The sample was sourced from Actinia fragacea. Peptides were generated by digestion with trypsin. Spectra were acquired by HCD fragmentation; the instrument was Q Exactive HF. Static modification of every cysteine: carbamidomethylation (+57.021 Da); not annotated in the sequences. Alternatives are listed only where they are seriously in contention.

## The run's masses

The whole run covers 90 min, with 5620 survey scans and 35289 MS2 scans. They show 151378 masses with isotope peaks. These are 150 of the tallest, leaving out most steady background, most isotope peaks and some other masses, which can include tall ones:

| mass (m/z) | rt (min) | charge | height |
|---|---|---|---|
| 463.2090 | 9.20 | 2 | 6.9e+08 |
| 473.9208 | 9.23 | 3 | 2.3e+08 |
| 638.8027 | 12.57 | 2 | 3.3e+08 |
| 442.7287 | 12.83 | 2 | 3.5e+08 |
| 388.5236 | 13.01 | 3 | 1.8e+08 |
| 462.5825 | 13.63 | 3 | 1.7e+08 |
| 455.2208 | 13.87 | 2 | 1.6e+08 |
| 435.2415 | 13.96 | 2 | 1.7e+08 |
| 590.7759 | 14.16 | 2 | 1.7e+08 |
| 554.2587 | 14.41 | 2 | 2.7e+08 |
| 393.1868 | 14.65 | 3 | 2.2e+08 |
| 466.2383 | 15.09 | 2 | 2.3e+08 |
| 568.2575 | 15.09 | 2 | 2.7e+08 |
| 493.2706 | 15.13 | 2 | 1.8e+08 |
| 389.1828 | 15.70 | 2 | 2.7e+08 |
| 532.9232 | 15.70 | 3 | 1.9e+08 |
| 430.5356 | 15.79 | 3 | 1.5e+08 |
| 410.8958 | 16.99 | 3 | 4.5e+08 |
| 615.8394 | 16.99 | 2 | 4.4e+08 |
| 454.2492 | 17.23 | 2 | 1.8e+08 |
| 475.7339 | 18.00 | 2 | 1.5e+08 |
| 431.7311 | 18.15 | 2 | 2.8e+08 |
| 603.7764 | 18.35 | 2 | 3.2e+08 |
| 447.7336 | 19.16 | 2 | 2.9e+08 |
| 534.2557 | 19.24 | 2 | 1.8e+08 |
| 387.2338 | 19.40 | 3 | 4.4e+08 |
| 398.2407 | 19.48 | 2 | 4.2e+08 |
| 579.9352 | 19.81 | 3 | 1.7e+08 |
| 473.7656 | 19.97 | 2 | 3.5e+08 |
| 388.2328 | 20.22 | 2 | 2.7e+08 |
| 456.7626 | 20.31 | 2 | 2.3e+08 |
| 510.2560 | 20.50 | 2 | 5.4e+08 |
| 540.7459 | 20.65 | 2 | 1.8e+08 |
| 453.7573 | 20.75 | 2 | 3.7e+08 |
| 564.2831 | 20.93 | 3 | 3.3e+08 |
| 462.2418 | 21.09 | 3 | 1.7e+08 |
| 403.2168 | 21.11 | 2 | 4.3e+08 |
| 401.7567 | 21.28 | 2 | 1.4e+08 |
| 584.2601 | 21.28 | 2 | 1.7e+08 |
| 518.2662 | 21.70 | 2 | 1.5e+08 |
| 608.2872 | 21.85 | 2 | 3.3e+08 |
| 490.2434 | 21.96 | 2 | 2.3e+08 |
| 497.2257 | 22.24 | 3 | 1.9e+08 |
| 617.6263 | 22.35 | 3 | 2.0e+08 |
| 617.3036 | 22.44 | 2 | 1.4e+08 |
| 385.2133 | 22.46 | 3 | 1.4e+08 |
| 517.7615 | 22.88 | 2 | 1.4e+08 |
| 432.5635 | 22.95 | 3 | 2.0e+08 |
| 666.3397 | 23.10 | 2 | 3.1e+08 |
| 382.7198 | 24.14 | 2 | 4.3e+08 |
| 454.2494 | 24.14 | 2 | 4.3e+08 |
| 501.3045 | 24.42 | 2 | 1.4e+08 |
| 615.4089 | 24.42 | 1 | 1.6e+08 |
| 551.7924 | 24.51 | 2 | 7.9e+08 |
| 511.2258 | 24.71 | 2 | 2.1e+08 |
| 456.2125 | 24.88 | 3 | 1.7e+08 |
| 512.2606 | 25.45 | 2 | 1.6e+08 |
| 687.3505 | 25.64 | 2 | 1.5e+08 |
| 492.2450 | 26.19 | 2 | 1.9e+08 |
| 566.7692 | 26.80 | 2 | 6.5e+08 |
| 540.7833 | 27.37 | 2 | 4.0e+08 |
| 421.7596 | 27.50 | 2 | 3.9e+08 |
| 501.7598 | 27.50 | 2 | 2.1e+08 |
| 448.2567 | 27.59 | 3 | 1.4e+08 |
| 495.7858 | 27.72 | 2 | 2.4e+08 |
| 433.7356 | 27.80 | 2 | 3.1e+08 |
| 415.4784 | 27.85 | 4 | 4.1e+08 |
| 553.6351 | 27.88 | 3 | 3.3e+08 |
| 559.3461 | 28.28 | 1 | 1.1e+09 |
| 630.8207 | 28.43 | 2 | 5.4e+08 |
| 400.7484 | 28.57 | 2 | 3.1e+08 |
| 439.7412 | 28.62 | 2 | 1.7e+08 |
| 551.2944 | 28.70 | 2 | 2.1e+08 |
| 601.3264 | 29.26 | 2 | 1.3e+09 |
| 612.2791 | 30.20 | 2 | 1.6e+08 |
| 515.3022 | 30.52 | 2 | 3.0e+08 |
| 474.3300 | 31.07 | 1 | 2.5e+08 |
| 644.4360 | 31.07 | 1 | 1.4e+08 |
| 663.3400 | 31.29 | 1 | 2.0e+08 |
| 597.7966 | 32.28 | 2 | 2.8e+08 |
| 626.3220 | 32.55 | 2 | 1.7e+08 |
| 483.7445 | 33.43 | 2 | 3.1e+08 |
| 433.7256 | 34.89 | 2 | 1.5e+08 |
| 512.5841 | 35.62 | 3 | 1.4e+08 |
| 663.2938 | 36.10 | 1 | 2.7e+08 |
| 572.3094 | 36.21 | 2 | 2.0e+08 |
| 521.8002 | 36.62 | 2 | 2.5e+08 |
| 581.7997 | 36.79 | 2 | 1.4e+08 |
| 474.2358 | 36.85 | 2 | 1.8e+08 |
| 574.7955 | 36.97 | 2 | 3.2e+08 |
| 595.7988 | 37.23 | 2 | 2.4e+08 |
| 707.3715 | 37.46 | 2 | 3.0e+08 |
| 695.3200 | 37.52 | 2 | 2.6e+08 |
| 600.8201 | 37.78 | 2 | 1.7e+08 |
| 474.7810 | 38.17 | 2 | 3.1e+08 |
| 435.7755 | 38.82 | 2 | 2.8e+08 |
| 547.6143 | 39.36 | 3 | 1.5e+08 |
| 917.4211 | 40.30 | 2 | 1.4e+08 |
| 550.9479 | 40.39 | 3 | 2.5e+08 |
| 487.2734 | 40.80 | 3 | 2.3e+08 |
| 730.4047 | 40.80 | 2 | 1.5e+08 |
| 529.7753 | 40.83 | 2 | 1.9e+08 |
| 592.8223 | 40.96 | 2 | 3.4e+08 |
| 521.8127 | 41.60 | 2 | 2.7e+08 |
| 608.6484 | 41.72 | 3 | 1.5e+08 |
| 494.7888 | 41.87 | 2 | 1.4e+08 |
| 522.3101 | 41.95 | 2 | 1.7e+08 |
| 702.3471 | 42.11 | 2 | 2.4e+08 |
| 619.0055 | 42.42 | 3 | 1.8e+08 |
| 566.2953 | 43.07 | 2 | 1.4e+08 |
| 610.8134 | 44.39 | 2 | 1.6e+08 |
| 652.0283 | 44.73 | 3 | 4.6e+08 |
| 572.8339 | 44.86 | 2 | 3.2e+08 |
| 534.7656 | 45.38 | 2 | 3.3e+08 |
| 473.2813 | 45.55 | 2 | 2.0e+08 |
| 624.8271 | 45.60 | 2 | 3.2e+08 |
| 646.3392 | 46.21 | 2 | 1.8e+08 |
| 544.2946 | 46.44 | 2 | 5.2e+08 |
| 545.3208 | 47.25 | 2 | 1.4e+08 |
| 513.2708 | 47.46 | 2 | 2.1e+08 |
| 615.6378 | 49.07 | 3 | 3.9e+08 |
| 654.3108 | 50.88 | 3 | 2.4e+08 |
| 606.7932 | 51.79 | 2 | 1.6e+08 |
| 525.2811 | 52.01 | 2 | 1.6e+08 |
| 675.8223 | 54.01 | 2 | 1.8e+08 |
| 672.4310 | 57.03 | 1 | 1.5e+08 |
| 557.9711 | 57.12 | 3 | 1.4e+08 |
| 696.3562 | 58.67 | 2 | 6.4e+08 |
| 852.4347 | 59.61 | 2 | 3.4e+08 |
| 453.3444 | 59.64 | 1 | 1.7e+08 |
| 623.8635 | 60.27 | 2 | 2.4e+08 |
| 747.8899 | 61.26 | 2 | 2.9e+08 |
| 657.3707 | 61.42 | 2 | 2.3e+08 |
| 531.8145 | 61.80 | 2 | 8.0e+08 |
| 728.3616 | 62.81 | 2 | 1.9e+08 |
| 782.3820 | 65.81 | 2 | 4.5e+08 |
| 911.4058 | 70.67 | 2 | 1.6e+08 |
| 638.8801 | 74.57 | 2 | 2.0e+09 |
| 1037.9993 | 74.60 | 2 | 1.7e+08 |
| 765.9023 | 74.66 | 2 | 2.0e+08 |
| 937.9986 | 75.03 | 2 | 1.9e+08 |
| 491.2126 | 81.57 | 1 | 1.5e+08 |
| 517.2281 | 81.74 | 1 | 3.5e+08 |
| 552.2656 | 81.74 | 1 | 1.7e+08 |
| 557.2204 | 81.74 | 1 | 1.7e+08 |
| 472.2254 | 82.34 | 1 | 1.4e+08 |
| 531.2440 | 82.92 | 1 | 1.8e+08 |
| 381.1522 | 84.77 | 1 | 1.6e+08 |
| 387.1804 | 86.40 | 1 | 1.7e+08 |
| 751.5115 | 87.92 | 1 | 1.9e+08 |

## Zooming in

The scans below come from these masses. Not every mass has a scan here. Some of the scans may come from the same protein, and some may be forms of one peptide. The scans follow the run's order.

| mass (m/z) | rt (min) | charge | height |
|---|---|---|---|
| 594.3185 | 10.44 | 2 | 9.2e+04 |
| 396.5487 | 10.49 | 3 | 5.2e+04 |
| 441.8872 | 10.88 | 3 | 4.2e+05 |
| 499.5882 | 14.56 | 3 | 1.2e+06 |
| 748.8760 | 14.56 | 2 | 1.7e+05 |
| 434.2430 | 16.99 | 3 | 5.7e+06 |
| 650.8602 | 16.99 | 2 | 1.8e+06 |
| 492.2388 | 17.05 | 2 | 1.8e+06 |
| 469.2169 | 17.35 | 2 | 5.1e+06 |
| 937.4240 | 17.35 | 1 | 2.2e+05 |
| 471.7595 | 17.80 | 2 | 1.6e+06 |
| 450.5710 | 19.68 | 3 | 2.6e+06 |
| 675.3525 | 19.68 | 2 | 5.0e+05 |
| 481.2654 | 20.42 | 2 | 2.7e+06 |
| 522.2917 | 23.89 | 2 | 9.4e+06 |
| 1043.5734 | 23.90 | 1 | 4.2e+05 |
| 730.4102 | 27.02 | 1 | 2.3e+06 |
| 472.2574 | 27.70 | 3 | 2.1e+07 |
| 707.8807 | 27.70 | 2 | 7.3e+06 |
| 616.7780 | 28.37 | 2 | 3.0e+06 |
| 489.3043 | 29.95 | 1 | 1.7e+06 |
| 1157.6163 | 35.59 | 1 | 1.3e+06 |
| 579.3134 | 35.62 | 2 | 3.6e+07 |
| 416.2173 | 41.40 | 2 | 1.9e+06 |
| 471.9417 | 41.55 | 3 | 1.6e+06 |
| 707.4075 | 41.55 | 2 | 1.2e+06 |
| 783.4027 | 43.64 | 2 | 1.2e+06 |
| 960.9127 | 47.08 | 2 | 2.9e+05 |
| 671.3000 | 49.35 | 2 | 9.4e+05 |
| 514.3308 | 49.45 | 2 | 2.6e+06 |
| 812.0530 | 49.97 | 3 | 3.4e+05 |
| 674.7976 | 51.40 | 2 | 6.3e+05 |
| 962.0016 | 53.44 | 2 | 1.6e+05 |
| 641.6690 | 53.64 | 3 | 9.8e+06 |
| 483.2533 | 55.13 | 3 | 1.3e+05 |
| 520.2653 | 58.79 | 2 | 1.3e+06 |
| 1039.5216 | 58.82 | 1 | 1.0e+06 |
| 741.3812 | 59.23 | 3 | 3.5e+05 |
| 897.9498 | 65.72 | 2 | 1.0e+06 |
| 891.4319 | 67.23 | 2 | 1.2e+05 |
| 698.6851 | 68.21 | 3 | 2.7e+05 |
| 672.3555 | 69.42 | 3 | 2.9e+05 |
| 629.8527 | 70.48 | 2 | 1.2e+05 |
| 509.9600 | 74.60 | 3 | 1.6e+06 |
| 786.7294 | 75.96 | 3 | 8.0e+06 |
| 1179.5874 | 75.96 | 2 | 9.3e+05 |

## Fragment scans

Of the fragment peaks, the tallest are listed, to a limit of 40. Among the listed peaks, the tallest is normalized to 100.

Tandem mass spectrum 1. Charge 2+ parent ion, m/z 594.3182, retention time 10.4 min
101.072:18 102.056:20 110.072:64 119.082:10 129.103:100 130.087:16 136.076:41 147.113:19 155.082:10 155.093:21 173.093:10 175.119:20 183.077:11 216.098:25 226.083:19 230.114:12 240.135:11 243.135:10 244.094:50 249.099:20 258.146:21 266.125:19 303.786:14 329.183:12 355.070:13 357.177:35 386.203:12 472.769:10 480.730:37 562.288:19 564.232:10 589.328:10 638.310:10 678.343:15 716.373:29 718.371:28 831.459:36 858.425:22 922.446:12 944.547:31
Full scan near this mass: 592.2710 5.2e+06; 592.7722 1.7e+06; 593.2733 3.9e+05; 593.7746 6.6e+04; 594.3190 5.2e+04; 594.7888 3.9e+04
Assignments: 129.10: y1-H2O | 244.09: b2 | 831.46: y7 | 357.18: b3 | 944.55: y8 | 718.37: y6 | 216.10: a2 | 258.15: y2-H2O | 102.06: imm. E | 226.08: b2-H2O | 147.11: y1 | 101.07: imm. Q | 130.09: y1-NH3 | 329.18: a3 | 589.33: y5 | 472.77: y8(2+)
Best match: NELIEQGKEK
Estimated confidence: 0.99
Other possibilities: -
Protein: Large ribosomal subunit protein P2 (LOC116290375, A0A6P8HDX6, Actinia tenebrosa)

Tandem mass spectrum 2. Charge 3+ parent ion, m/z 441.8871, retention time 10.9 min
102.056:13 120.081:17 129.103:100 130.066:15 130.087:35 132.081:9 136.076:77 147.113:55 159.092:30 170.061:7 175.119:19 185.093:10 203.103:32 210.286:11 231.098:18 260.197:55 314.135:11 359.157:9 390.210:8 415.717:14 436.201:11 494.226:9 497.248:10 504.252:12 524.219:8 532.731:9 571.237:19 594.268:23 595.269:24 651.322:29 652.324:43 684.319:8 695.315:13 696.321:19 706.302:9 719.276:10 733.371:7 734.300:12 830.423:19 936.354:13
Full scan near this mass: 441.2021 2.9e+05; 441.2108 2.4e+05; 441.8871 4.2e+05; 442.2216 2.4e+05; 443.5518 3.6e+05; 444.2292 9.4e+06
Assignments: 129.10: y1-H2O | 136.08: imm. Y | 147.11: y1 | 260.20: y2 | 130.09: y1-NH3 | 830.42: y7 | 571.24: int PN[Deamidated]KDD | 415.72: y7(2+) | 314.14: b3-NH3 | 497.25: y8(2+) | 706.30: b6 | 494.23: b4 | 359.16: int N[Deamidated]KD | 532.73: b9(2+) | 684.32: int PN[Deamidated]KDDI | 524.22: b9-NH3(2+) | 733.37: y6
Best match: KSDYPN[Deamidated]KDDIK
Estimated confidence: 0.98
Other possibilities: -
Protein: Uncharacterized protein LOC116296661 (LOC116296661, A0A6P8I7A6, Actinia tenebrosa)

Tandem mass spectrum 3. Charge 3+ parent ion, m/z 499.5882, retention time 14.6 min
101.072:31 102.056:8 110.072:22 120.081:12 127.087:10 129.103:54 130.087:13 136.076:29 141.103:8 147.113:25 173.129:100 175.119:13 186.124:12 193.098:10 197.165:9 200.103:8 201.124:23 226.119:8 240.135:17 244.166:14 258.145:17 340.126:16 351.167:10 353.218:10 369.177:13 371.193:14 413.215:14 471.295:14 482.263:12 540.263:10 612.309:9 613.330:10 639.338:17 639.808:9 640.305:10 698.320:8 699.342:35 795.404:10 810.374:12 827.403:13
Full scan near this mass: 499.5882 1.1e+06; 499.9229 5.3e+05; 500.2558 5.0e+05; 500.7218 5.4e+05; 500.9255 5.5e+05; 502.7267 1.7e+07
Assignments: 173.13: a2 | 129.10: y1-H2O | 699.34: y6 | 101.07: imm. Q | 147.11: y1 | 201.12: b2 | 110.07: imm. H | 258.15: y2-H2O | 413.22: y3 | 130.09: y1-NH3 | 827.40: y7 | 810.37: y7-NH3 | 640.31: y11-NH3(2+) | 612.31: y5 | 639.81: y11-H2O(2+) | 102.06: imm. E | 200.10: int AQ
Best match: SLQNNLQSAQHEK
Estimated confidence: 0.99
Other possibilities: -
Protein: Very long-chain specific acyl-CoA dehydrogenase, mitochondrial (LOC116295518, A0A6P8HV19, Actinia tenebrosa)

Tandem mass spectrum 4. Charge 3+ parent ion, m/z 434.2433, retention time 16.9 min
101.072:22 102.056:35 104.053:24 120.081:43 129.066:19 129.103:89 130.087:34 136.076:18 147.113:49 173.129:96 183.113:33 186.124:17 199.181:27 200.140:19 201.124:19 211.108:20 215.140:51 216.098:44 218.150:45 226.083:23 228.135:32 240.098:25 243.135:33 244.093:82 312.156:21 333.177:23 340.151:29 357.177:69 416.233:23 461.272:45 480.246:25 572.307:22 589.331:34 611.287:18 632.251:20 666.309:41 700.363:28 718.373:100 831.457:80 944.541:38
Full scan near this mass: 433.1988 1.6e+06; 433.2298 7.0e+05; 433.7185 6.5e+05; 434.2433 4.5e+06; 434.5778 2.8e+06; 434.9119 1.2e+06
Against scan 1, this peptide measures about 113.09 Da heavier. Shared peaks include scan 1's y1, y5, y6, y7 and y8. Shifted by that mass: that scan's b2 to 357.18 (b3 here).
Assignments: 718.37: y6 | 129.10: y1-H2O | 244.09: int NE | 831.46: y7 | 357.18: b3 | 215.14: int EL-CO | 147.11: y1 | 461.27: y4 | 216.10: int NE-CO | 944.54: y8 | 102.06: imm. E | 589.33: y5 | 130.09: y1-NH3 | 243.14: int EL | 228.14: b2 | 340.15: b3-NH3 | 700.36: y6-H2O | 416.23: y7(2+) | 226.08: int NE-H2O | 572.31: y5-NH3 | 101.07: imm. Q | 211.11: b2-NH3 | 200.14: a2 | 186.12: int GK
Best match: INELIEQGKEK
Estimated confidence: 0.98
Other possibilities: -
Protein: Large ribosomal subunit protein P2 (LOC116290375, A0A6P8HDX6, Actinia tenebrosa)

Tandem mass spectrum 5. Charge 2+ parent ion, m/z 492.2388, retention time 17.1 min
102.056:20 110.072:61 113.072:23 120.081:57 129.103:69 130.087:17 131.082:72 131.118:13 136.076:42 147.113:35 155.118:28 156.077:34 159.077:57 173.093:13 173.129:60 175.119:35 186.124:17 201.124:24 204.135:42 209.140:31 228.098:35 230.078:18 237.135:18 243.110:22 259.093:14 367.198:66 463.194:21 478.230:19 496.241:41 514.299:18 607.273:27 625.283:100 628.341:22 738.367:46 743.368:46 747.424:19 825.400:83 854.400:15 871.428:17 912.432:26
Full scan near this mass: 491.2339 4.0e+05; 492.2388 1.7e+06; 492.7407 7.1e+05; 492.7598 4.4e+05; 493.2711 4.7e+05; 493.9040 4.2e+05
Assignments: 625.28: y5 | 825.40: y7 | 131.08: a2 | 129.10: y1-H2O | 367.20: y3 | 173.13: int SL-CO | 159.08: b2 | 738.37: y6 | 204.14: y2 | 136.08: imm. Y | 496.24: y4 | 228.10: b3-H2O | 147.11: y1 | 607.27: y5-H2O | 912.43: y8 | 201.12: int SL | 102.06: imm. E | 478.23: y4-H2O | 130.09: y1-NH3 | 186.12: y2-H2O | 259.09: int EE
Best match: ASSLEEYGK
Estimated confidence: 0.99
Other possibilities: -
Protein: Glutamate carboxypeptidase 2-like (LOC116309041, A0A6P8J6K6, Actinia tenebrosa)

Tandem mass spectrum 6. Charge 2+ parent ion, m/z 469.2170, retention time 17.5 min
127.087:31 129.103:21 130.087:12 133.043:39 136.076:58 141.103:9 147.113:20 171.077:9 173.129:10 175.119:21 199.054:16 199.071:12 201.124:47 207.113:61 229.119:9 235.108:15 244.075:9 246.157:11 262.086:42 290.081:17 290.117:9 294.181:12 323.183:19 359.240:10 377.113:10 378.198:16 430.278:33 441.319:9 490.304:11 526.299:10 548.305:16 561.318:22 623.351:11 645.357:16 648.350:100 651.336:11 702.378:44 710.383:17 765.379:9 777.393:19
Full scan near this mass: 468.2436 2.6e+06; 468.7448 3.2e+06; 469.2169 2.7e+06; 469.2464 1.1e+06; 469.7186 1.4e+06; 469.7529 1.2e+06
Assignments: 648.35: y6 | 262.09: a2 | 133.04: a1 | 430.28: y4 | 561.32: y5 | 175.12: y1 | 777.39: y7 | 290.08: b2 | 246.16: y2 | 359.24: y3 | 377.11: b3 | 290.12: int SMA
Best match: CESMAIAR
Estimated confidence: 0.99
Other possibilities: -
Protein: Uncharacterized protein LOC116290139 (LOC116290139, A0A6P8H980, Actinia tenebrosa)

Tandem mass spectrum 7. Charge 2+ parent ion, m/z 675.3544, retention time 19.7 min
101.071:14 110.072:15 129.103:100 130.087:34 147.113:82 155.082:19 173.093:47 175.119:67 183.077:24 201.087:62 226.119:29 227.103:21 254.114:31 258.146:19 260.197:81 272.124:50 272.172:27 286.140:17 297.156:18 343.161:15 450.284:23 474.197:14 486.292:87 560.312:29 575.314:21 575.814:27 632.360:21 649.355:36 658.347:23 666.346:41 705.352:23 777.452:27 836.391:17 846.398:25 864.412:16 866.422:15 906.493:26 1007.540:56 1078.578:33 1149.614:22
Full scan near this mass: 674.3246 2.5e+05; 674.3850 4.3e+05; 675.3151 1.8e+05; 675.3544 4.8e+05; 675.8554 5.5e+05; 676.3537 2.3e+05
Assignments: 129.10: y1-H2O | 486.29: y4 | 147.11: y1 | 260.20: y2 | 201.09: b2 | 1007.54: y8 | 272.12: b3 | 173.09: a2 | 666.35: p-H2O(2+) | 649.36: y5 | 130.09: y1-NH3 | 1078.58: y9 | 254.11: b3-H2O | 777.45: y6 | 575.81: y10(2+) iso1 | 906.49: y7 | 846.40: b8-H2O | 183.08: b2-H2O | 1149.61: y10 | 227.10: int PE | 575.31: y10(2+) | 258.15: int EK | 864.41: b8 | 343.16: b4
Best match: EAAATEKYPELK
Estimated confidence: 0.99
Other possibilities: -
Protein: Uncharacterized protein LOC116290139 (LOC116290139, A0A6P8H980, Actinia tenebrosa)

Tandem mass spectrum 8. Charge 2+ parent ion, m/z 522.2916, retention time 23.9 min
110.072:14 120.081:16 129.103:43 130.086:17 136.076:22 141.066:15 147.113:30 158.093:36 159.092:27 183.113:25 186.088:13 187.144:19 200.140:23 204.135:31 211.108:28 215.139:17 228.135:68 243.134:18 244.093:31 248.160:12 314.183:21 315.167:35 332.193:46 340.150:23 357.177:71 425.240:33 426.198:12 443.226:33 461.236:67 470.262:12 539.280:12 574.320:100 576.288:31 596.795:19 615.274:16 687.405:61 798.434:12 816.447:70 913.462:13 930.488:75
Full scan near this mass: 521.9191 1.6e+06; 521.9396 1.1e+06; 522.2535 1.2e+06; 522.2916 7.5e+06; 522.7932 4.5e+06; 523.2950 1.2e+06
Compared with scan 4, the neutral mass is about 257.14 Da lighter. Shared peaks include that scan's b2, b3 and y1. Moved by the same mass: that scan's y4 to 204.14 (y2 here), y5 to 332.19 (y3 here), y6 to 461.24 (y4 here), y7 to 574.32 (y5 here), y8 to 687.41 (y6 here).
Assignments: 574.32: y5 | 930.49: y8 | 357.18: b3 | 816.45: y7 | 228.14: b2 | 461.24: y4 | 687.41: y6 | 332.19: y3 | 129.10: y1-H2O | 158.09: int QG-CO | 315.17: y3-NH3 | 443.23: y4-H2O | 244.09: int NE | 204.14: y2 | 147.11: y1 | 211.11: b2-NH3 | 340.15: b3-NH3 | 200.14: a2 | 314.18: y3-H2O | 243.13: int EL | 215.14: int EL-CO | 130.09: y1-NH3 | 913.46: y8-NH3 | 186.09: int QG | 470.26: b4 | 798.43: y7-H2O
Best match: INELIEQGK
Estimated confidence: 0.99
Other possibilities: -
Protein: Large ribosomal subunit protein P2 (LOC116290375, A0A6P8HDX6, Actinia tenebrosa)

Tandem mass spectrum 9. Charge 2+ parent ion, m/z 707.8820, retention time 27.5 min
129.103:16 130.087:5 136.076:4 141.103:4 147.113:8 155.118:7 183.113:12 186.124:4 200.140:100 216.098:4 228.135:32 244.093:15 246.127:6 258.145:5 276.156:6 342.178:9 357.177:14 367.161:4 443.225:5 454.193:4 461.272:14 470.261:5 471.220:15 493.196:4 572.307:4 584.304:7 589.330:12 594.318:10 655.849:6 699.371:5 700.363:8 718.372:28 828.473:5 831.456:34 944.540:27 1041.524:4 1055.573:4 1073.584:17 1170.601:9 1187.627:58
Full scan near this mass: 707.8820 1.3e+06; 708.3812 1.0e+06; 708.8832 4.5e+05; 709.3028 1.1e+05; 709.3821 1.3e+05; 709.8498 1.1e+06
Compared with scan 4, this peptide measures about 114.04 Da heavier. Shared peaks include scan 4's y1, y4, y5, y6, y7 and y8. Shifted by that mass: scan 4's b2 to 342.18 (b3 here), b3 to 471.22 (b4 here).
Assignments: 200.14: a2 | 1187.63: y10 | 831.46: y7 | 228.14: b2 | 718.37: y6 | 944.54: y8 | 1073.58: y9 | 129.10: y1-H2O | 244.09: int NE | 471.22: b4 | 357.18: int INE | 461.27: y4 | 589.33: y5 | 594.32: y10(2+) | 1170.60: y10-NH3 | 342.18: b3 | 147.11: y1 | 700.36: y6-H2O | 584.30: b5 | 276.16: y2 | 258.15: y2-H2O | 470.26: int INEL | 699.37: p-NH3(2+) | 130.09: y1-NH3 | 443.23: a4 | 572.31: y5-NH3 | 1055.57: y9-H2O | 216.10: int NE-CO | 454.19: b4-NH3 | 186.12: int GK
Best match: NINELIEQGKEK
Estimated confidence: 0.99
Other possibilities: -
Protein: Large ribosomal subunit protein P2 (LOC116290375, A0A6P8HDX6, Actinia tenebrosa)

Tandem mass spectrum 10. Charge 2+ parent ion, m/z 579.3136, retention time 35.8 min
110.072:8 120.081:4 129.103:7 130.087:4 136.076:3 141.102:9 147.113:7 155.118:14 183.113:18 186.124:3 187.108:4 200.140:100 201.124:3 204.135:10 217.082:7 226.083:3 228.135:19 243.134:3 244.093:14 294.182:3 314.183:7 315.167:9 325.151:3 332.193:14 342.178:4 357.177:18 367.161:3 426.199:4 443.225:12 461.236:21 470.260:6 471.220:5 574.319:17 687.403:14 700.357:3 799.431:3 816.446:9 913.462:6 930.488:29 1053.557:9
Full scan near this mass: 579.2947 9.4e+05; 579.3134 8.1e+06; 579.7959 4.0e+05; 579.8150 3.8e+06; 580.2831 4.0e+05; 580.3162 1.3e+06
Relative to scan 8, the neutral mass is about 114.04 Da heavier. Shared peaks include that scan's y1, y2, y3, y4, y5, y6, y7 and y8. Moved by the same mass: that scan's b2 to 342.18 (b3 here), b3 to 471.22 (b4 here).
Assignments: 200.14: a2 | 930.49: y8 | 461.24: y4 | 228.14: b2 | 357.18: int INE | 574.32: y5 | 332.19: y3 | 244.09: int NE | 687.40: y6 | 443.23: y4-H2O | 204.14: y2 | 816.45: y7 | 315.17: y3-NH3 | 129.10: y1-H2O | 147.11: y1 | 314.18: a3 | 913.46: y8-NH3 | 470.26: int INEL | 471.22: b4 | 342.18: b3 | 130.09: y1-NH3 | 187.11: y2-NH3 | 243.13: int EL | 325.15: b3-NH3 | 226.08: int NE-H2O | 186.12: y2-H2O
Best match: NINELIEQGK
Estimated confidence: 0.99
Other possibilities: -
Protein: Large ribosomal subunit protein P2 (LOC116290375, A0A6P8HDX6, Actinia tenebrosa)

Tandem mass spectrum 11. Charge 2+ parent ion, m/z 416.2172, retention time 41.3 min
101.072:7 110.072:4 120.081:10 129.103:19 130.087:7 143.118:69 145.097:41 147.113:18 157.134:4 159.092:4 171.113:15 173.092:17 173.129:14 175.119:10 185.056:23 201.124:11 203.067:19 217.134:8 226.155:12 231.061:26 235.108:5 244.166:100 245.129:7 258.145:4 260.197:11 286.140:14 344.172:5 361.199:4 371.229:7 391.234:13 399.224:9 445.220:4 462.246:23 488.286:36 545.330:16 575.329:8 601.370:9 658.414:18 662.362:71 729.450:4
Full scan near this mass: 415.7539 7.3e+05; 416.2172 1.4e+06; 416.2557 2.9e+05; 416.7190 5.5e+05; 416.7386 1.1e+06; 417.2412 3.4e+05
Assignments: 244.17: y2 | 488.29: y4 | 231.06: b2 | 129.10: y1-H2O | 203.07: a2 | 147.11: y1 | 391.23: y3 | 226.16: y2-H2O | 120.08: imm. F | 601.37: y5 | 130.09: y1-NH3
Best match: DDLPFPK
Estimated confidence: 0.99
Other possibilities: -
Protein: Glutamate carboxypeptidase 2-like (LOC116309041, A0A6P8J6K6, Actinia tenebrosa)

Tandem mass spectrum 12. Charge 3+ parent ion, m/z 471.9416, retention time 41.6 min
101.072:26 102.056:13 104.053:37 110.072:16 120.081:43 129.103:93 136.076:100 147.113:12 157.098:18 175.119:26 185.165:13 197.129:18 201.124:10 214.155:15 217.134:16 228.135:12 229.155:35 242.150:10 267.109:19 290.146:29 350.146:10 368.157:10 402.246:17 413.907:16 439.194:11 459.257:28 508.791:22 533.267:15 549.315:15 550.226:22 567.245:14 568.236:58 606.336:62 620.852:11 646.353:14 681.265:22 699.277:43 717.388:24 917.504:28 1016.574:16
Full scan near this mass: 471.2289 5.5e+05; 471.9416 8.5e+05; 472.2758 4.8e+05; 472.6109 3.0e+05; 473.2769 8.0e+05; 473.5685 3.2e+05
Assignments: 129.10: a2 | 290.15: y2 | 459.26: y8(2+) | 917.50: y8 | 101.07: imm. Q | 175.12: y1 | 717.39: y6 | 508.79: y9(2+) | 157.10: b2 | 1016.57: y9 | 533.27: y4 | 646.35: y5 | 620.85: y11-NH3(2+)
Best match: GVQIVSLAIKDDR
Estimated confidence: 0.99
Other possibilities: -
Protein: Uncharacterized protein LOC116296661 (LOC116296661, A0A6P8I7A6, Actinia tenebrosa)

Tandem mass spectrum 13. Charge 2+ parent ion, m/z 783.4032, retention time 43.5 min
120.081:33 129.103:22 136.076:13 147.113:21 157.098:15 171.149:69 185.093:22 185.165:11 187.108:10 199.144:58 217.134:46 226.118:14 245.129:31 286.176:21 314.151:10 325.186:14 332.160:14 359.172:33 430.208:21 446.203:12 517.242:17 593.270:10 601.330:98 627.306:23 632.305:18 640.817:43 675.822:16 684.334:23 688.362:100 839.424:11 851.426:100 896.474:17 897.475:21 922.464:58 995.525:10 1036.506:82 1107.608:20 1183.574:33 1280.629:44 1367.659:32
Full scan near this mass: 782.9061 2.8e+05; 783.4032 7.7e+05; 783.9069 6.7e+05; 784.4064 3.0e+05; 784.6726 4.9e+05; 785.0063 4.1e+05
Assignments: 688.36: y7 | 851.43: y8 | 601.33: y6 | 1036.51: y10 | 171.15: a2 | 922.46: y9 | 199.14: b2 | 217.13: int PF-CO | 1280.63: y12 | 640.82: y12(2+) | 120.08: imm. F | 1183.57: y11 | 359.17: int PFN | 1367.66: y13 | 245.13: int PF | 684.33: y13(2+) | 185.09: int SP | 129.10: y1-H2O | 147.11: y1 | 286.18: b3 | 430.21: int PFNA | 632.31: y12-NH3(2+) | 675.82: y13-NH3(2+) | 157.10: int SP-CO | 332.16: int SPF | 136.08: imm. Y | 446.20: int SPFN | 593.27: int PFNAY | 314.15: int SPF-H2O | 187.11: int VS
Best match: VVSPFNAYSPSGNVK
Estimated confidence: 0.99
Other possibilities: -
Protein: Glutamate carboxypeptidase 2-like (LOC116309041, A0A6P8J6K6, Actinia tenebrosa)

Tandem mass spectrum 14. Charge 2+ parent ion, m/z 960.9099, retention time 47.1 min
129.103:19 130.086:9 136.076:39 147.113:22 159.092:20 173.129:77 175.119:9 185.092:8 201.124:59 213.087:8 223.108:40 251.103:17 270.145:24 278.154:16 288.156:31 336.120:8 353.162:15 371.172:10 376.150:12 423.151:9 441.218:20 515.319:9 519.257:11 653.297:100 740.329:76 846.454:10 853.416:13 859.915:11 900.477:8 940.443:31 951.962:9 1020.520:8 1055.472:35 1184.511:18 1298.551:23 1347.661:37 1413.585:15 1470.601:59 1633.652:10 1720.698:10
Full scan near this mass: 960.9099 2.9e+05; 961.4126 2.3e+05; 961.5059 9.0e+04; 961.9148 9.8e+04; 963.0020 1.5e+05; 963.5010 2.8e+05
Assignments: 653.30: y5 | 173.13: a2 | 740.33: y6 | 201.12: b2 | 1470.60: y13 | 223.11: int SY-CO | 136.08: imm. Y | 1055.47: y9 | 940.44: y8 | 288.16: b3 | 270.15: b3-H2O | 1298.55: y11 | 147.11: y1 | 441.22: y3 | 129.10: y1-H2O | 1184.51: y10 | 251.10: int SY | 278.15: y2 | 1413.59: y12 | 853.42: y7 | 376.15: int PDY | 1720.70: y15 | 1633.65: y14 | 130.09: y1-NH3 | 423.15: int SYGD | 185.09: int SP | 213.09: int PD | 336.12: int YGD
Best match: SISYGDNEDSLSPDYMK
Estimated confidence: 0.99
Other possibilities: -
Protein: Tripeptidyl-peptidase 1 (LOC116287345, A0A6P8HB33, Actinia tenebrosa)

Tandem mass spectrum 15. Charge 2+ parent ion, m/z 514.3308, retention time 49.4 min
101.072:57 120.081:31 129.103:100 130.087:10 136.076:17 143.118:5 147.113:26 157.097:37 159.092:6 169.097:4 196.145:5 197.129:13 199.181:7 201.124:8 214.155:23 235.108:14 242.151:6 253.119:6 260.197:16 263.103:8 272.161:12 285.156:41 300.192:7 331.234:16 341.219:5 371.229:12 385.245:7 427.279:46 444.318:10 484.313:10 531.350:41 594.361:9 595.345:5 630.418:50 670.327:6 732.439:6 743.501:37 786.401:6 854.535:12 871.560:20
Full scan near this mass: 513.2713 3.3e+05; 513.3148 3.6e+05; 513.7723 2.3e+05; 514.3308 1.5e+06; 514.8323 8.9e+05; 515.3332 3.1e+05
Against scan 12, the neutral mass is about 386.16 Da lighter. Shared peaks include scan 12's b2. Moved by the same mass: scan 12's y4 to 147.11 (y1 here), y5 to 260.20 (y2 here), y6 to 331.23 (y3 here), y8 to 531.35 (y5 here), y9 to 630.42 (y6 here).
Assignments: 129.10: a2 | 101.07: imm. Q | 630.42: y6 | 427.28: y8-H2O(2+) | 531.35: y5 | 285.16: b3 | 743.50: y7 | 157.10: b2 | 147.11: y1 | 214.16: int QI-CO | 871.56: y8 | 331.23: y3 | 260.20: y2 | 272.16: int SLA | 854.54: y8-NH3 | 371.23: int VSLA | 444.32: y4 | 130.09: y1-NH3 | 201.12: int SL | 385.25: int SLAI | 300.19: int IVS | 242.15: int QI | 341.22: int VQI
Best match: GVQIVSLAIK
Estimated confidence: 0.99
Other possibilities: -
Protein: Uncharacterized protein LOC116296661 (LOC116296661, A0A6P8I7A6, Actinia tenebrosa)

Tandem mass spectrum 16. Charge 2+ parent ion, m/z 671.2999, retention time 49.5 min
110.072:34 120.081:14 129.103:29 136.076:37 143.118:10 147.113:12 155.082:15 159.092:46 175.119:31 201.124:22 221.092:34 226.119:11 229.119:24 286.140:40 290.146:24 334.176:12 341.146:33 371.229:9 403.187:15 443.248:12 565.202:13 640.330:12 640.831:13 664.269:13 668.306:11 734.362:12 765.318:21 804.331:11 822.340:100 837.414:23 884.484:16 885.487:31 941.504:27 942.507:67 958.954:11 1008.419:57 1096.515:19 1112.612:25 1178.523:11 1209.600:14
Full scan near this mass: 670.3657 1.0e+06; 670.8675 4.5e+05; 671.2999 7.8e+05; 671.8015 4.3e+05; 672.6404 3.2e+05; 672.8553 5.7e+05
Assignments: nothing assigned
Best match: none found

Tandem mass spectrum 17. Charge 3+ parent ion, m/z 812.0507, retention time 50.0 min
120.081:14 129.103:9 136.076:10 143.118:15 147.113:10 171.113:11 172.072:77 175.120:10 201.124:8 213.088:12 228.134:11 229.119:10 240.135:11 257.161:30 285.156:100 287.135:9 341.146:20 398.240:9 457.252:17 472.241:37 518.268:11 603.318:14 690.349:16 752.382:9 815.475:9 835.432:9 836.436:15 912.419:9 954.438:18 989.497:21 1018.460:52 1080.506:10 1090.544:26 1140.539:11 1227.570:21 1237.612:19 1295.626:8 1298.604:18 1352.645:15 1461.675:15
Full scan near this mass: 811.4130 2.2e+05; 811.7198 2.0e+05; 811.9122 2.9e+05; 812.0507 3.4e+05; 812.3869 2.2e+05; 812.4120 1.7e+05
Assignments: 285.16: b3 | 172.07: b2 | 257.16: a3 | 1227.57: y12 | 1298.60: y13 | 954.44: y9 | 457.25: y4 | 1461.68: y14 | 120.08: imm. F | 213.09: int PD | 228.13: int NL | 1140.54: y11 | 136.08: imm. Y | 175.12: y1 | 398.24: b4 | 752.38: y7
Best match: GNLIPDESFYASSVSDASHGPQR
Estimated confidence: 0.99
Other possibilities: -
Protein: Coadhesin-like (LOC116307563, A0A6P8J2A1, Actinia tenebrosa)
Likely also present: VASGAFTGEISPEMVK (2+, m/z 811.91): 147.11: y1 | 171.11: b2 | 603.32: y5 | 690.35: y6 | 989.50: y9 | 1090.54: y10 | 1237.61: y11

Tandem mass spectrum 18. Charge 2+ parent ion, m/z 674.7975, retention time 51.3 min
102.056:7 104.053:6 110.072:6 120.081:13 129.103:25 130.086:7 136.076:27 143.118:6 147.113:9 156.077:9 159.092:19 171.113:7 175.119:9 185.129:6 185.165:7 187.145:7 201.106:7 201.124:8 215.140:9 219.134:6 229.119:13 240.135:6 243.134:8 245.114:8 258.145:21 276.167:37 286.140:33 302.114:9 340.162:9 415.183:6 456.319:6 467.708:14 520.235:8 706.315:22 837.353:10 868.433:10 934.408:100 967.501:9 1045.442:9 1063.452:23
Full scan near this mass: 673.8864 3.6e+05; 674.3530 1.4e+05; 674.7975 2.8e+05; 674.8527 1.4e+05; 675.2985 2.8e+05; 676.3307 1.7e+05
Assignments: 934.41: y7 | 276.17: y2 | 286.14: b3 | 1063.45: y8 | 706.32: y5 | 258.15: a3 | 159.09: imm. W | 467.71: y7(2+) | 837.35: y6 | 215.14: int IE-CO | 175.12: y1 | 1045.44: y8-H2O | 243.13: int IE | 520.24: y4 | 102.06: imm. E | 171.11: int GI | 104.05: imm. M | 415.18: b4 | 143.12: int GI-CO
Best match: DGIEPMWEDTR
Estimated confidence: 0.99
Other possibilities: -
Protein: Eukaryotic translation initiation factor 4E-1A-like (LOC116296743, A0A6P8HZ20, Actinia tenebrosa)

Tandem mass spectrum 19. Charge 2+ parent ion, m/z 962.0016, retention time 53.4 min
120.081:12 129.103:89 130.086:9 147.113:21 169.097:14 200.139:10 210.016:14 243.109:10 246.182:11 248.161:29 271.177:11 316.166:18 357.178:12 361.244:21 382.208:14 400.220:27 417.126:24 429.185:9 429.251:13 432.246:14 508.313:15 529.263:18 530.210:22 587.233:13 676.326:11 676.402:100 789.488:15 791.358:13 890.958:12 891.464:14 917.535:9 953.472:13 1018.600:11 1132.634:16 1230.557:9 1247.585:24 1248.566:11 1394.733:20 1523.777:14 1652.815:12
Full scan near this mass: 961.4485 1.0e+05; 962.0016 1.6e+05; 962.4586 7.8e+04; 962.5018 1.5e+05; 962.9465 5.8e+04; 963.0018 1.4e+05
Assignments: 676.40: y6 | 129.10: y1-H2O | 248.16: y2 | 400.22: b4 | 1247.59: b11 | 147.11: y1 | 361.24: y3 | 1394.73: y12 | 529.26: b5 | 316.17: int PAF | 1132.63: y10 | 789.49: y7 | 508.31: y4 | 891.46: y15(2+) iso1 | 169.10: int PA | 382.21: b4-H2O | 1523.78: y13 | 791.36: b7 | 429.25: int LPAF | 120.08: imm. F | 1652.82: y14 | 890.96: y15(2+) | 1018.60: y9 | 676.33: b6 | 271.18: b3 | 200.14: int AK | 1230.56: b11-NH3 | 130.09: y1-NH3
Best match: AAKEEFDNTQLPAFLTK
Estimated confidence: 0.99
Other possibilities: -
Protein: Uncharacterized protein LOC116290139 (LOC116290139, A0A6P8H980, Actinia tenebrosa)

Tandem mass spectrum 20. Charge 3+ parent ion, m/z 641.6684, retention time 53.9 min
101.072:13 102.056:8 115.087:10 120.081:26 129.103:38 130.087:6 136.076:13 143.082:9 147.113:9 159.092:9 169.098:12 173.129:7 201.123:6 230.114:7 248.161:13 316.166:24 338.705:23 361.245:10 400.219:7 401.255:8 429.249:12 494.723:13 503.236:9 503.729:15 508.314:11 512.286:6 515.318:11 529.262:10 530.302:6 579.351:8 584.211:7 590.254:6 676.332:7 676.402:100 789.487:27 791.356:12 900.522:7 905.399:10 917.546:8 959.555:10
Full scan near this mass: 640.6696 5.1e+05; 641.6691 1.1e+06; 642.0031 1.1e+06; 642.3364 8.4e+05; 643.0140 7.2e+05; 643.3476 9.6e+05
Same neutral mass as scan 19, in a different charge state and at about the same time. Recurring here: that scan's b6, b7, y1, y2, y3, y4, y6 and y7.
Assignments: 676.40: y6 | 129.10: y1-H2O | 789.49: y7 | 120.08: imm. F | 316.17: int PAF | 338.71: y6(2+) | 503.73: b9(2+) | 101.07: imm. Q | 494.72: b9-H2O(2+) | 248.16: y2 | 429.25: int LPAF | 791.36: b7 | 169.10: int PA | 508.31: y4 | 115.09: a2 | 905.40: b8 | 529.26: b5 | 361.25: y3 | 143.08: b2 | 147.11: y1 | 579.35: y5 | 917.55: y8 | 102.06: imm. E | 900.52: y8-NH3 | 400.22: b4 | 676.33: b6 | 230.11: int TQ | 130.09: y1-NH3 | 530.30: int PAFLT
Best match: AAKEEFDNTQLPAFLTK
Estimated confidence: 0.99
Other possibilities: -
Protein: Uncharacterized protein LOC116290139 (LOC116290139, A0A6P8H980, Actinia tenebrosa)

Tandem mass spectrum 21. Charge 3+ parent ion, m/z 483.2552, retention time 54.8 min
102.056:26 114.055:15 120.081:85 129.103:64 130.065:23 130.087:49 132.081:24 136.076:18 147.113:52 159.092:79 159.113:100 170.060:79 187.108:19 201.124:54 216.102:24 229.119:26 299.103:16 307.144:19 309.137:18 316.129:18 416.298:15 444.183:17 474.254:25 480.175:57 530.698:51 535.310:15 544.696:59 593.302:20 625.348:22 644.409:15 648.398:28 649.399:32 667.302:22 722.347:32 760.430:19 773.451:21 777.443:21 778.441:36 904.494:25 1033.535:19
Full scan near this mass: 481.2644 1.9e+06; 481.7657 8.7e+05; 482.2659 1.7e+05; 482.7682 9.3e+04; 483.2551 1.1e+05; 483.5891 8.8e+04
Assignments: 159.11: a2 | 102.06: imm. E | 904.49: y7 | 773.45: y6 | 187.11: b2 | 1033.54: y8 | 644.41: y5 | 416.30: y3
Best match: SVDLEMELDKLR
Estimated confidence: 0.95
Other possibilities: -
Protein: Trichohyalin-like (LOC116293435, A0A6P8HLV7, Actinia tenebrosa)

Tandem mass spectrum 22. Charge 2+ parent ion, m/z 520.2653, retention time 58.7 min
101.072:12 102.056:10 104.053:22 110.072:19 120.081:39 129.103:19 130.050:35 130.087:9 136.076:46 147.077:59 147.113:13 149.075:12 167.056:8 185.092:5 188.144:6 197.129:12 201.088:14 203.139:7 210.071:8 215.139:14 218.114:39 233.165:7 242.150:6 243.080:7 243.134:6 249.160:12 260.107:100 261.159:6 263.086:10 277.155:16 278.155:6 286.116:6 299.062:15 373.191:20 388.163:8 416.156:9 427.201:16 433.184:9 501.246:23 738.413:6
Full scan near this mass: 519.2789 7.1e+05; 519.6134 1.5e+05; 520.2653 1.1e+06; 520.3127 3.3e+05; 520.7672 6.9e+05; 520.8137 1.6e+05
Assignments: 147.08: y1 | 136.08: imm. Y | 218.11: y2 | 120.08: imm. F | 130.05: y1-NH3 | 201.09: y2-NH3 | 101.07: imm. Q | 416.16: b5-NH3 | 433.18: b5 | 286.12: b4
Best match: GGGNFIYLAQ
Estimated confidence: 0.85
Other possibilities: -
Protein: Uncharacterized protein LOC116296661 (LOC116296661, A0A6P8I7A6, Actinia tenebrosa)

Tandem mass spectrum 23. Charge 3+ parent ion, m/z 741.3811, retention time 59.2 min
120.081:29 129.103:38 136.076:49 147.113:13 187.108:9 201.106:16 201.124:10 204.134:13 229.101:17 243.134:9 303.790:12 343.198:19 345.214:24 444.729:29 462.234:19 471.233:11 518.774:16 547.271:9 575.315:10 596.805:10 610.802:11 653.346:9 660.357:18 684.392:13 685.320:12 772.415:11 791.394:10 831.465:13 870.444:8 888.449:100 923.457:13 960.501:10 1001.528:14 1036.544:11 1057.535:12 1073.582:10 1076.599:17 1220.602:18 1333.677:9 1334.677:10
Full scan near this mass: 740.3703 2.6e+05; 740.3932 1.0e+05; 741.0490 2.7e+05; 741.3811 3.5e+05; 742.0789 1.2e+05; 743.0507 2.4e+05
Assignments: 888.45: y8 | 136.08: imm. Y | 129.10: b2(2+) | 444.73: y8(2+) | 343.20: b6(2+) | 660.36: y6 | 1220.60: b11 | 229.10: int PM | 201.11: y4-NH3(2+) | 1001.53: y9 | 147.11: y1 | 204.13: y2 | 1057.54: b10 | 685.32: int PMLEVD | 610.80: b11(2+) | 772.42: b7 | 1334.68: b12 iso1 | 791.39: y7 | 201.12: int LS | 243.13: int LE | 547.27: y5 | 187.11: y2-NH3 | 1333.68: b12 | 870.44: y8-H2O
Best match: KKEEGLSPMGYLPMLEVDGK with an M+1 precursor
Estimated confidence: 0.99
Other possibilities: -
Protein: Uncharacterized protein LOC116290139 (LOC116290139, A0A6P8H980, Actinia tenebrosa)

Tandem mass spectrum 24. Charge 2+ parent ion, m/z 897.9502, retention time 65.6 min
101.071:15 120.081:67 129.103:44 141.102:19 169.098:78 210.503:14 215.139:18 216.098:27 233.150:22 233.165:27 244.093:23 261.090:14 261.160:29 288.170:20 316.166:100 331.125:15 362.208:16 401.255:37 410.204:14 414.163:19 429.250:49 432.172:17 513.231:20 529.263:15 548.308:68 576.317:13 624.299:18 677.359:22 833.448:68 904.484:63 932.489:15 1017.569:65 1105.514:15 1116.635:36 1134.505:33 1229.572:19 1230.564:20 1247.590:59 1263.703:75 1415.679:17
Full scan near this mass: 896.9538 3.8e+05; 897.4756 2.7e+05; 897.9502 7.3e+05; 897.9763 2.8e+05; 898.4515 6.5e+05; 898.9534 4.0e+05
Against scan 20, the neutral mass is about 128.10 Da lighter. The peaks in common include scan 20's b5. Moved by the same mass: scan 20's y3 to 233.15 (y2 here), y6 to 548.31 (y5 here).
Assignments: 316.17: int PAF | 548.31: y5 | 120.08: imm. F | 1247.59: b11 | 429.25: int LPAF | 1134.51: b10 | 233.15: y2 | 1230.56: b11-NH3 | 1229.57: b11-H2O | 215.14: y2-H2O | 624.30: b11(2+) | 1415.68: b13 | 362.21: y3-H2O | 529.26: b5 | 331.13: int DNT | 101.07: imm. Q
Best match: AAKEEFDNTQLPAFLT
Estimated confidence: 0.90
Other possibilities: -
Protein: Uncharacterized protein LOC116290139 (LOC116290139, A0A6P8H980, Actinia tenebrosa)

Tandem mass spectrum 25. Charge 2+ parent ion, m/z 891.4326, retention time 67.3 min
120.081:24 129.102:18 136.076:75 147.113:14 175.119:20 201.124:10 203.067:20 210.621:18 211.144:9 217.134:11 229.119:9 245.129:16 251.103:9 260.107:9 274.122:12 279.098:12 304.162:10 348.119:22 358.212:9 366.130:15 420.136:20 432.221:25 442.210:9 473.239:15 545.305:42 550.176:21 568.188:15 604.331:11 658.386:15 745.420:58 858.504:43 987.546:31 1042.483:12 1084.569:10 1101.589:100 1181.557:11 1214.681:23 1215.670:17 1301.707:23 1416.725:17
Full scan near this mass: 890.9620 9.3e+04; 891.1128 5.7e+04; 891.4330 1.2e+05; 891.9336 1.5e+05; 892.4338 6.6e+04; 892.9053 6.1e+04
Assignments: 1101.59: y9 | 136.08: imm. Y | 745.42: y6 | 858.50: y7 | 545.31: y4 | 987.55: y8 | 432.22: y3 | 1301.71: y11 | 1214.68: y10 | 348.12: b3-H2O | 550.18: b5-H2O | 175.12: y1 | 203.07: b2 | 1416.73: y12 | 568.19: b5 | 658.39: y5 | 366.13: b3 | 279.10: int YD | 1084.57: y9-NH3 | 201.12: int SI | 304.16: y2 | 251.10: int SY
Best match: DSYDSINELSILQER
Estimated confidence: 0.99
Other possibilities: -
Protein: Trichohyalin-like (LOC116293435, A0A6P8HLV7, Actinia tenebrosa)

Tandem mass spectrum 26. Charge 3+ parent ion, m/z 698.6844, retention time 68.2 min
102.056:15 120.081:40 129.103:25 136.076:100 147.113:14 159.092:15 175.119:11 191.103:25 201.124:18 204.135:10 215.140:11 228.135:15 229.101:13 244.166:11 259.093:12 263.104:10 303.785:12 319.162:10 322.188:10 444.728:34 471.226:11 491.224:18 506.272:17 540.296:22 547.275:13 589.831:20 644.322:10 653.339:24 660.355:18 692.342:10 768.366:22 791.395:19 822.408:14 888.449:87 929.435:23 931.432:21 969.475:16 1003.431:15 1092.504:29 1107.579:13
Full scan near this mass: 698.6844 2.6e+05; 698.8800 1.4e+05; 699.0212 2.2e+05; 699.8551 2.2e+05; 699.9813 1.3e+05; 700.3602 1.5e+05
Assignments: 136.08: imm. Y | 888.45: y8 | 444.73: y8(2+) | 1092.50: b10 | 129.10: y1-H2O | 929.44: b9 | 791.40: y7 | 201.12: int LS | 660.36: y6 | 102.06: imm. E | 147.11: y1 | 547.28: y5 | 229.10: int PM | 259.09: int EE | 471.23: int PMLE | 319.16: y3 | 204.14: y2 | 644.32: b6 | 692.34: p-H2O(3+)
Best match: KEEGLSPMGYLPMLEVDGK with an M+1 precursor
Estimated confidence: 0.99
Other possibilities: -
Protein: Uncharacterized protein LOC116290139 (LOC116290139, A0A6P8H980, Actinia tenebrosa)

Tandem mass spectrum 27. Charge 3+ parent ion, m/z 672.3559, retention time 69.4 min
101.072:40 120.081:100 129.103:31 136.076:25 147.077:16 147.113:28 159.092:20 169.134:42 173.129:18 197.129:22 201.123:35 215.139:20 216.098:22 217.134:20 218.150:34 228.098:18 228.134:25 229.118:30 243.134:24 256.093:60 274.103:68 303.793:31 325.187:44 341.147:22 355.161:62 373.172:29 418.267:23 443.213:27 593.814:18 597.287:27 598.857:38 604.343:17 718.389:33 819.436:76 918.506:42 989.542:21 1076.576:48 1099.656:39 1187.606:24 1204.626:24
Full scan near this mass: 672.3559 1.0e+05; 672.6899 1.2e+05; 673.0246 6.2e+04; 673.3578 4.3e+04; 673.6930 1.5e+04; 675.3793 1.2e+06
Assignments: 819.44: y7 | 274.10: b3 | 355.16: b4-H2O | 256.09: b3-H2O | 1076.58: y10 | 325.19: int PVQ | 169.13: int PV-CO | 918.51: y8 | 101.07: imm. Q | 201.12: y2-NH3 | 218.15: y2 | 718.39: y6 | 129.10: y1-H2O | 373.17: b4 | 147.11: y1 | 597.29: b6-H2O | 228.13: int VQ | 243.13: int IE | 1187.61: y11-NH3 | 1204.63: y11 | 418.27: y4 | 197.13: int PV | 216.10: int QS | 989.54: y9 | 215.14: int IE-CO | 159.09: imm. W | 593.81: y11-H2O(2+) | 604.34: y5
Best match: DGTVIEPVQSAVTNWSIAK
Estimated confidence: 0.75
Other possibilities: -

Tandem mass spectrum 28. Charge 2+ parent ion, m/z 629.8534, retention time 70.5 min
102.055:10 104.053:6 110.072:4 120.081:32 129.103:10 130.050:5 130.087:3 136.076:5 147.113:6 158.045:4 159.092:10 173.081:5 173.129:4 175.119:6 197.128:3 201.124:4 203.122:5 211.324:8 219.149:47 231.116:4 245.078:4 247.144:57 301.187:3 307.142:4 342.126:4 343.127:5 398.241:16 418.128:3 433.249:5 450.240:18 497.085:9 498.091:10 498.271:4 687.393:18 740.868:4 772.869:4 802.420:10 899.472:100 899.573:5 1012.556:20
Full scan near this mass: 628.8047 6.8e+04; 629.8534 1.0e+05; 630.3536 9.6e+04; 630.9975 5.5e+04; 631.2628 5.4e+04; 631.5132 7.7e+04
Assignments: nothing assigned
Best match: unassigned

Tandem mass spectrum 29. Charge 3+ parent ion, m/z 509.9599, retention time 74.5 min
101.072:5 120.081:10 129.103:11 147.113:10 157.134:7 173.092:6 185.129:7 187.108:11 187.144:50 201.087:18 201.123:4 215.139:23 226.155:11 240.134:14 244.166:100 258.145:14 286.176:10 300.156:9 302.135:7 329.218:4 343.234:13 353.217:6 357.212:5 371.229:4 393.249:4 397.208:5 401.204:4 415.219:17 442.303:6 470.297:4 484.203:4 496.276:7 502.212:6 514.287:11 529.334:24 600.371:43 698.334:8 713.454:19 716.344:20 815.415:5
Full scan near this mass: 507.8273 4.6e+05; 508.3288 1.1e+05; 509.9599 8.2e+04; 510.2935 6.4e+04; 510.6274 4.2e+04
Assignments: nothing assigned
Best match: unknown

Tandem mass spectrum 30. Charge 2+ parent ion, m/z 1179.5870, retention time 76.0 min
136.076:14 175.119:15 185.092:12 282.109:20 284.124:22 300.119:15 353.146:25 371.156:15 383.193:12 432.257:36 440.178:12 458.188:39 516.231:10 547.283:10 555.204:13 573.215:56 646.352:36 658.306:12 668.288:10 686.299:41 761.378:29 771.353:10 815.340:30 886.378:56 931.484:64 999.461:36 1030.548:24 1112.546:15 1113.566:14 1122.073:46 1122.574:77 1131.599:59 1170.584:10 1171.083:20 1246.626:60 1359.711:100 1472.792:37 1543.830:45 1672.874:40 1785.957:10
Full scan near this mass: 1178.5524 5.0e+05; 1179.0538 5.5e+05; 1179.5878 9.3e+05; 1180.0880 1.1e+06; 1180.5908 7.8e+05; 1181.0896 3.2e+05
Assignments: 1359.71: y12 | 1122.57: y21(2+) iso1 | 931.48: y8 | 1246.63: y11 | 1131.60: y10 | 886.38: b9 | 573.22: b6 | 1122.07: y21(2+) | 1543.83: y14 | 686.30: b7 | 1672.87: y15 | 458.19: b5 | 1472.79: y13 | 432.26: y3 | 646.35: y5 | 999.46: b10 | 815.34: b8 | 761.38: y6 | 353.15: b4-H2O | 1030.55: y9 | 1171.08: p-NH3(2+) | 282.11: b3-H2O | 175.12: y1 | 371.16: b4 | 300.12: b3 | 1112.55: b11 | 1113.57: y21-NH3(2+) | 555.20: b6-H2O | 440.18: b5-H2O | 185.09: a2 | 658.31: a7 | 1170.58: p-H2O(2+) | 1785.96: y16 | 547.28: y4 | 668.29: b7-H2O
Best match: DPSASDIEAILDTVGIDVDKER
Estimated confidence: 0.99
Other possibilities: -
Protein: Large ribosomal subunit protein P2 (LOC116290375, A0A6P8HDX6, Actinia tenebrosa)

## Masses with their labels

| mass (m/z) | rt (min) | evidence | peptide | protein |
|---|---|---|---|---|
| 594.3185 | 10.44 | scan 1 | NELIEQGKEK | Large ribosomal subunit protein P2 (A0A6P8HDX6) |
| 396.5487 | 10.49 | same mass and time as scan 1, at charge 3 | NELIEQGKEK | Large ribosomal subunit protein P2 (A0A6P8HDX6) |
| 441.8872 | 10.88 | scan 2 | KSDYPN[Deamidated]KDDIK | Uncharacterized protein LOC116296661 (A0A6P8I7A6) |
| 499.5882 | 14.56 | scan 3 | SLQNNLQSAQHEK | Very long-chain specific acyl-CoA dehydrogenase, mitochondrial (A0A6P8HV19) |
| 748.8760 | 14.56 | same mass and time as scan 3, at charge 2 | SLQNNLQSAQHEK | Very long-chain specific acyl-CoA dehydrogenase, mitochondrial (A0A6P8HV19) |
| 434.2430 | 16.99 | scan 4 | INELIEQGKEK | Large ribosomal subunit protein P2 (A0A6P8HDX6) |
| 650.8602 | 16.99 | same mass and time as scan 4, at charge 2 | INELIEQGKEK | Large ribosomal subunit protein P2 (A0A6P8HDX6) |
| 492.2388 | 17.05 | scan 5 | ASSLEEYGK | Glutamate carboxypeptidase 2-like (A0A6P8J6K6) |
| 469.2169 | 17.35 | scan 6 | CESMAIAR | Uncharacterized protein LOC116290139 (A0A6P8H980) |
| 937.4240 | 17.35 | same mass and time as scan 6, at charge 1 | CESMAIAR | Uncharacterized protein LOC116290139 (A0A6P8H980) |
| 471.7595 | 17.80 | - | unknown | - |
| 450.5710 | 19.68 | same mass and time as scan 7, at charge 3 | EAAATEKYPELK | Uncharacterized protein LOC116290139 (A0A6P8H980) |
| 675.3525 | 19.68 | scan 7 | EAAATEKYPELK | Uncharacterized protein LOC116290139 (A0A6P8H980) |
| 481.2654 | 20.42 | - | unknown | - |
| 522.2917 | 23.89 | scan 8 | INELIEQGK | Large ribosomal subunit protein P2 (A0A6P8HDX6) |
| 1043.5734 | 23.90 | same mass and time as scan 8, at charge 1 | INELIEQGK | Large ribosomal subunit protein P2 (A0A6P8HDX6) |
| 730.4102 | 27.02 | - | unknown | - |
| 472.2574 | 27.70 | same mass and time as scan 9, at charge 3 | NINELIEQGKEK | Large ribosomal subunit protein P2 (A0A6P8HDX6) |
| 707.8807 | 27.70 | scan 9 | NINELIEQGKEK | Large ribosomal subunit protein P2 (A0A6P8HDX6) |
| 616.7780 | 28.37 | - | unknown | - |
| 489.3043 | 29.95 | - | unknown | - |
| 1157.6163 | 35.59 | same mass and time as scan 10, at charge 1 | NINELIEQGK | Large ribosomal subunit protein P2 (A0A6P8HDX6) |
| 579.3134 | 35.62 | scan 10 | NINELIEQGK | Large ribosomal subunit protein P2 (A0A6P8HDX6) |
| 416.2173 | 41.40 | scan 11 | DDLPFPK | Glutamate carboxypeptidase 2-like (A0A6P8J6K6) |
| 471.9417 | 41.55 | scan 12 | GVQIVSLAIKDDR | Uncharacterized protein LOC116296661 (A0A6P8I7A6) |
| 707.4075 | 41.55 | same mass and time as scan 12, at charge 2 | GVQIVSLAIKDDR | Uncharacterized protein LOC116296661 (A0A6P8I7A6) |
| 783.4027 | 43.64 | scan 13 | VVSPFNAYSPSGNVK | Glutamate carboxypeptidase 2-like (A0A6P8J6K6) |
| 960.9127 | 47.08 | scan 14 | SISYGDNEDSLSPDYMK | Tripeptidyl-peptidase 1 (A0A6P8HB33) |
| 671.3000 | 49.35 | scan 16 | unknown | - |
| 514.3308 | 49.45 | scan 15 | GVQIVSLAIK | Uncharacterized protein LOC116296661 (A0A6P8I7A6) |
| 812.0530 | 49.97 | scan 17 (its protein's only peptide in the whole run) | GNLIPDESFYASSVSDASHGPQR | Coadhesin-like (A0A6P8J2A1) (rests on one peptide) |
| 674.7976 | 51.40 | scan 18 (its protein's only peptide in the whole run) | DGIEPMWEDTR | Eukaryotic translation initiation factor 4E-1A-like (A0A6P8HZ20) (rests on one peptide) |
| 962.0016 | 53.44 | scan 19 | AAKEEFDNTQLPAFLTK | Uncharacterized protein LOC116290139 (A0A6P8H980) |
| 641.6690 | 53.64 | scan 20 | AAKEEFDNTQLPAFLTK | Uncharacterized protein LOC116290139 (A0A6P8H980) |
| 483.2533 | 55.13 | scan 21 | SVDLEMELDKLR | Trichohyalin-like (A0A6P8HLV7) |
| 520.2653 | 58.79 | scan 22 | GGGNFIYLAQ | Uncharacterized protein LOC116296661 (A0A6P8I7A6) |
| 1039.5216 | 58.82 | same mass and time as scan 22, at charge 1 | GGGNFIYLAQ | Uncharacterized protein LOC116296661 (A0A6P8I7A6) |
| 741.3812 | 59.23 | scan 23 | KKEEGLSPMGYLPMLEVDGK with an M+1 precursor | Uncharacterized protein LOC116290139 (A0A6P8H980) |
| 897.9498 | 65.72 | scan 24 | AAKEEFDNTQLPAFLT | Uncharacterized protein LOC116290139 (A0A6P8H980) |
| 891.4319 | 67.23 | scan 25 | DSYDSINELSILQER | Trichohyalin-like (A0A6P8HLV7) |
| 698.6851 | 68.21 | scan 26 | KEEGLSPMGYLPMLEVDGK with an M+1 precursor | Uncharacterized protein LOC116290139 (A0A6P8H980) |
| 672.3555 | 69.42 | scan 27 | DGTVIEPVQSAVTNWSIAK (uncertain) | - |
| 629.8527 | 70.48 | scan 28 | unknown | - |
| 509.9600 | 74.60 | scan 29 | unknown | - |
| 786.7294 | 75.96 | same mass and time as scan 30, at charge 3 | DPSASDIEAILDTVGIDVDKER | Large ribosomal subunit protein P2 (A0A6P8HDX6) |
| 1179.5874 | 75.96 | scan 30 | DPSASDIEAILDTVGIDVDKER | Large ribosomal subunit protein P2 (A0A6P8HDX6) |

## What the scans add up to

- Scans 1, 4, 8, 9, 10 and 30: 6 peptides of Large ribosomal subunit protein P2 (LOC116290375, A0A6P8HDX6, Actinia tenebrosa). These scans cover residues 17-38 and 50-61 of its 112 residues.
- Scans 2, 12, 15 and 22: 4 peptides of Uncharacterized protein LOC116296661 (LOC116296661, A0A6P8I7A6, Actinia tenebrosa). These scans cover residues 19-29, 40-49 and 74-86 of its 104 residues.
- Scans 5, 11 and 13: 3 peptides of Glutamate carboxypeptidase 2-like (LOC116309041, A0A6P8J6K6, Actinia tenebrosa). These scans cover residues 94-108, 150-156 and 377-385 of its 407 residues.
- Scans 6, 7, 19, 20, 23, 24 and 26: 6 peptides of Uncharacterized protein LOC116290139 (LOC116290139, A0A6P8H980, Actinia tenebrosa). These scans cover residues 42-61, 64-71, 344-360 and 395-406 of its 430 residues.
- Scans 21 and 25: 2 peptides of Trichohyalin-like (LOC116293435, A0A6P8HLV7, Actinia tenebrosa). These scans cover residues 433-444 and 1660-1674 of its 3318 residues.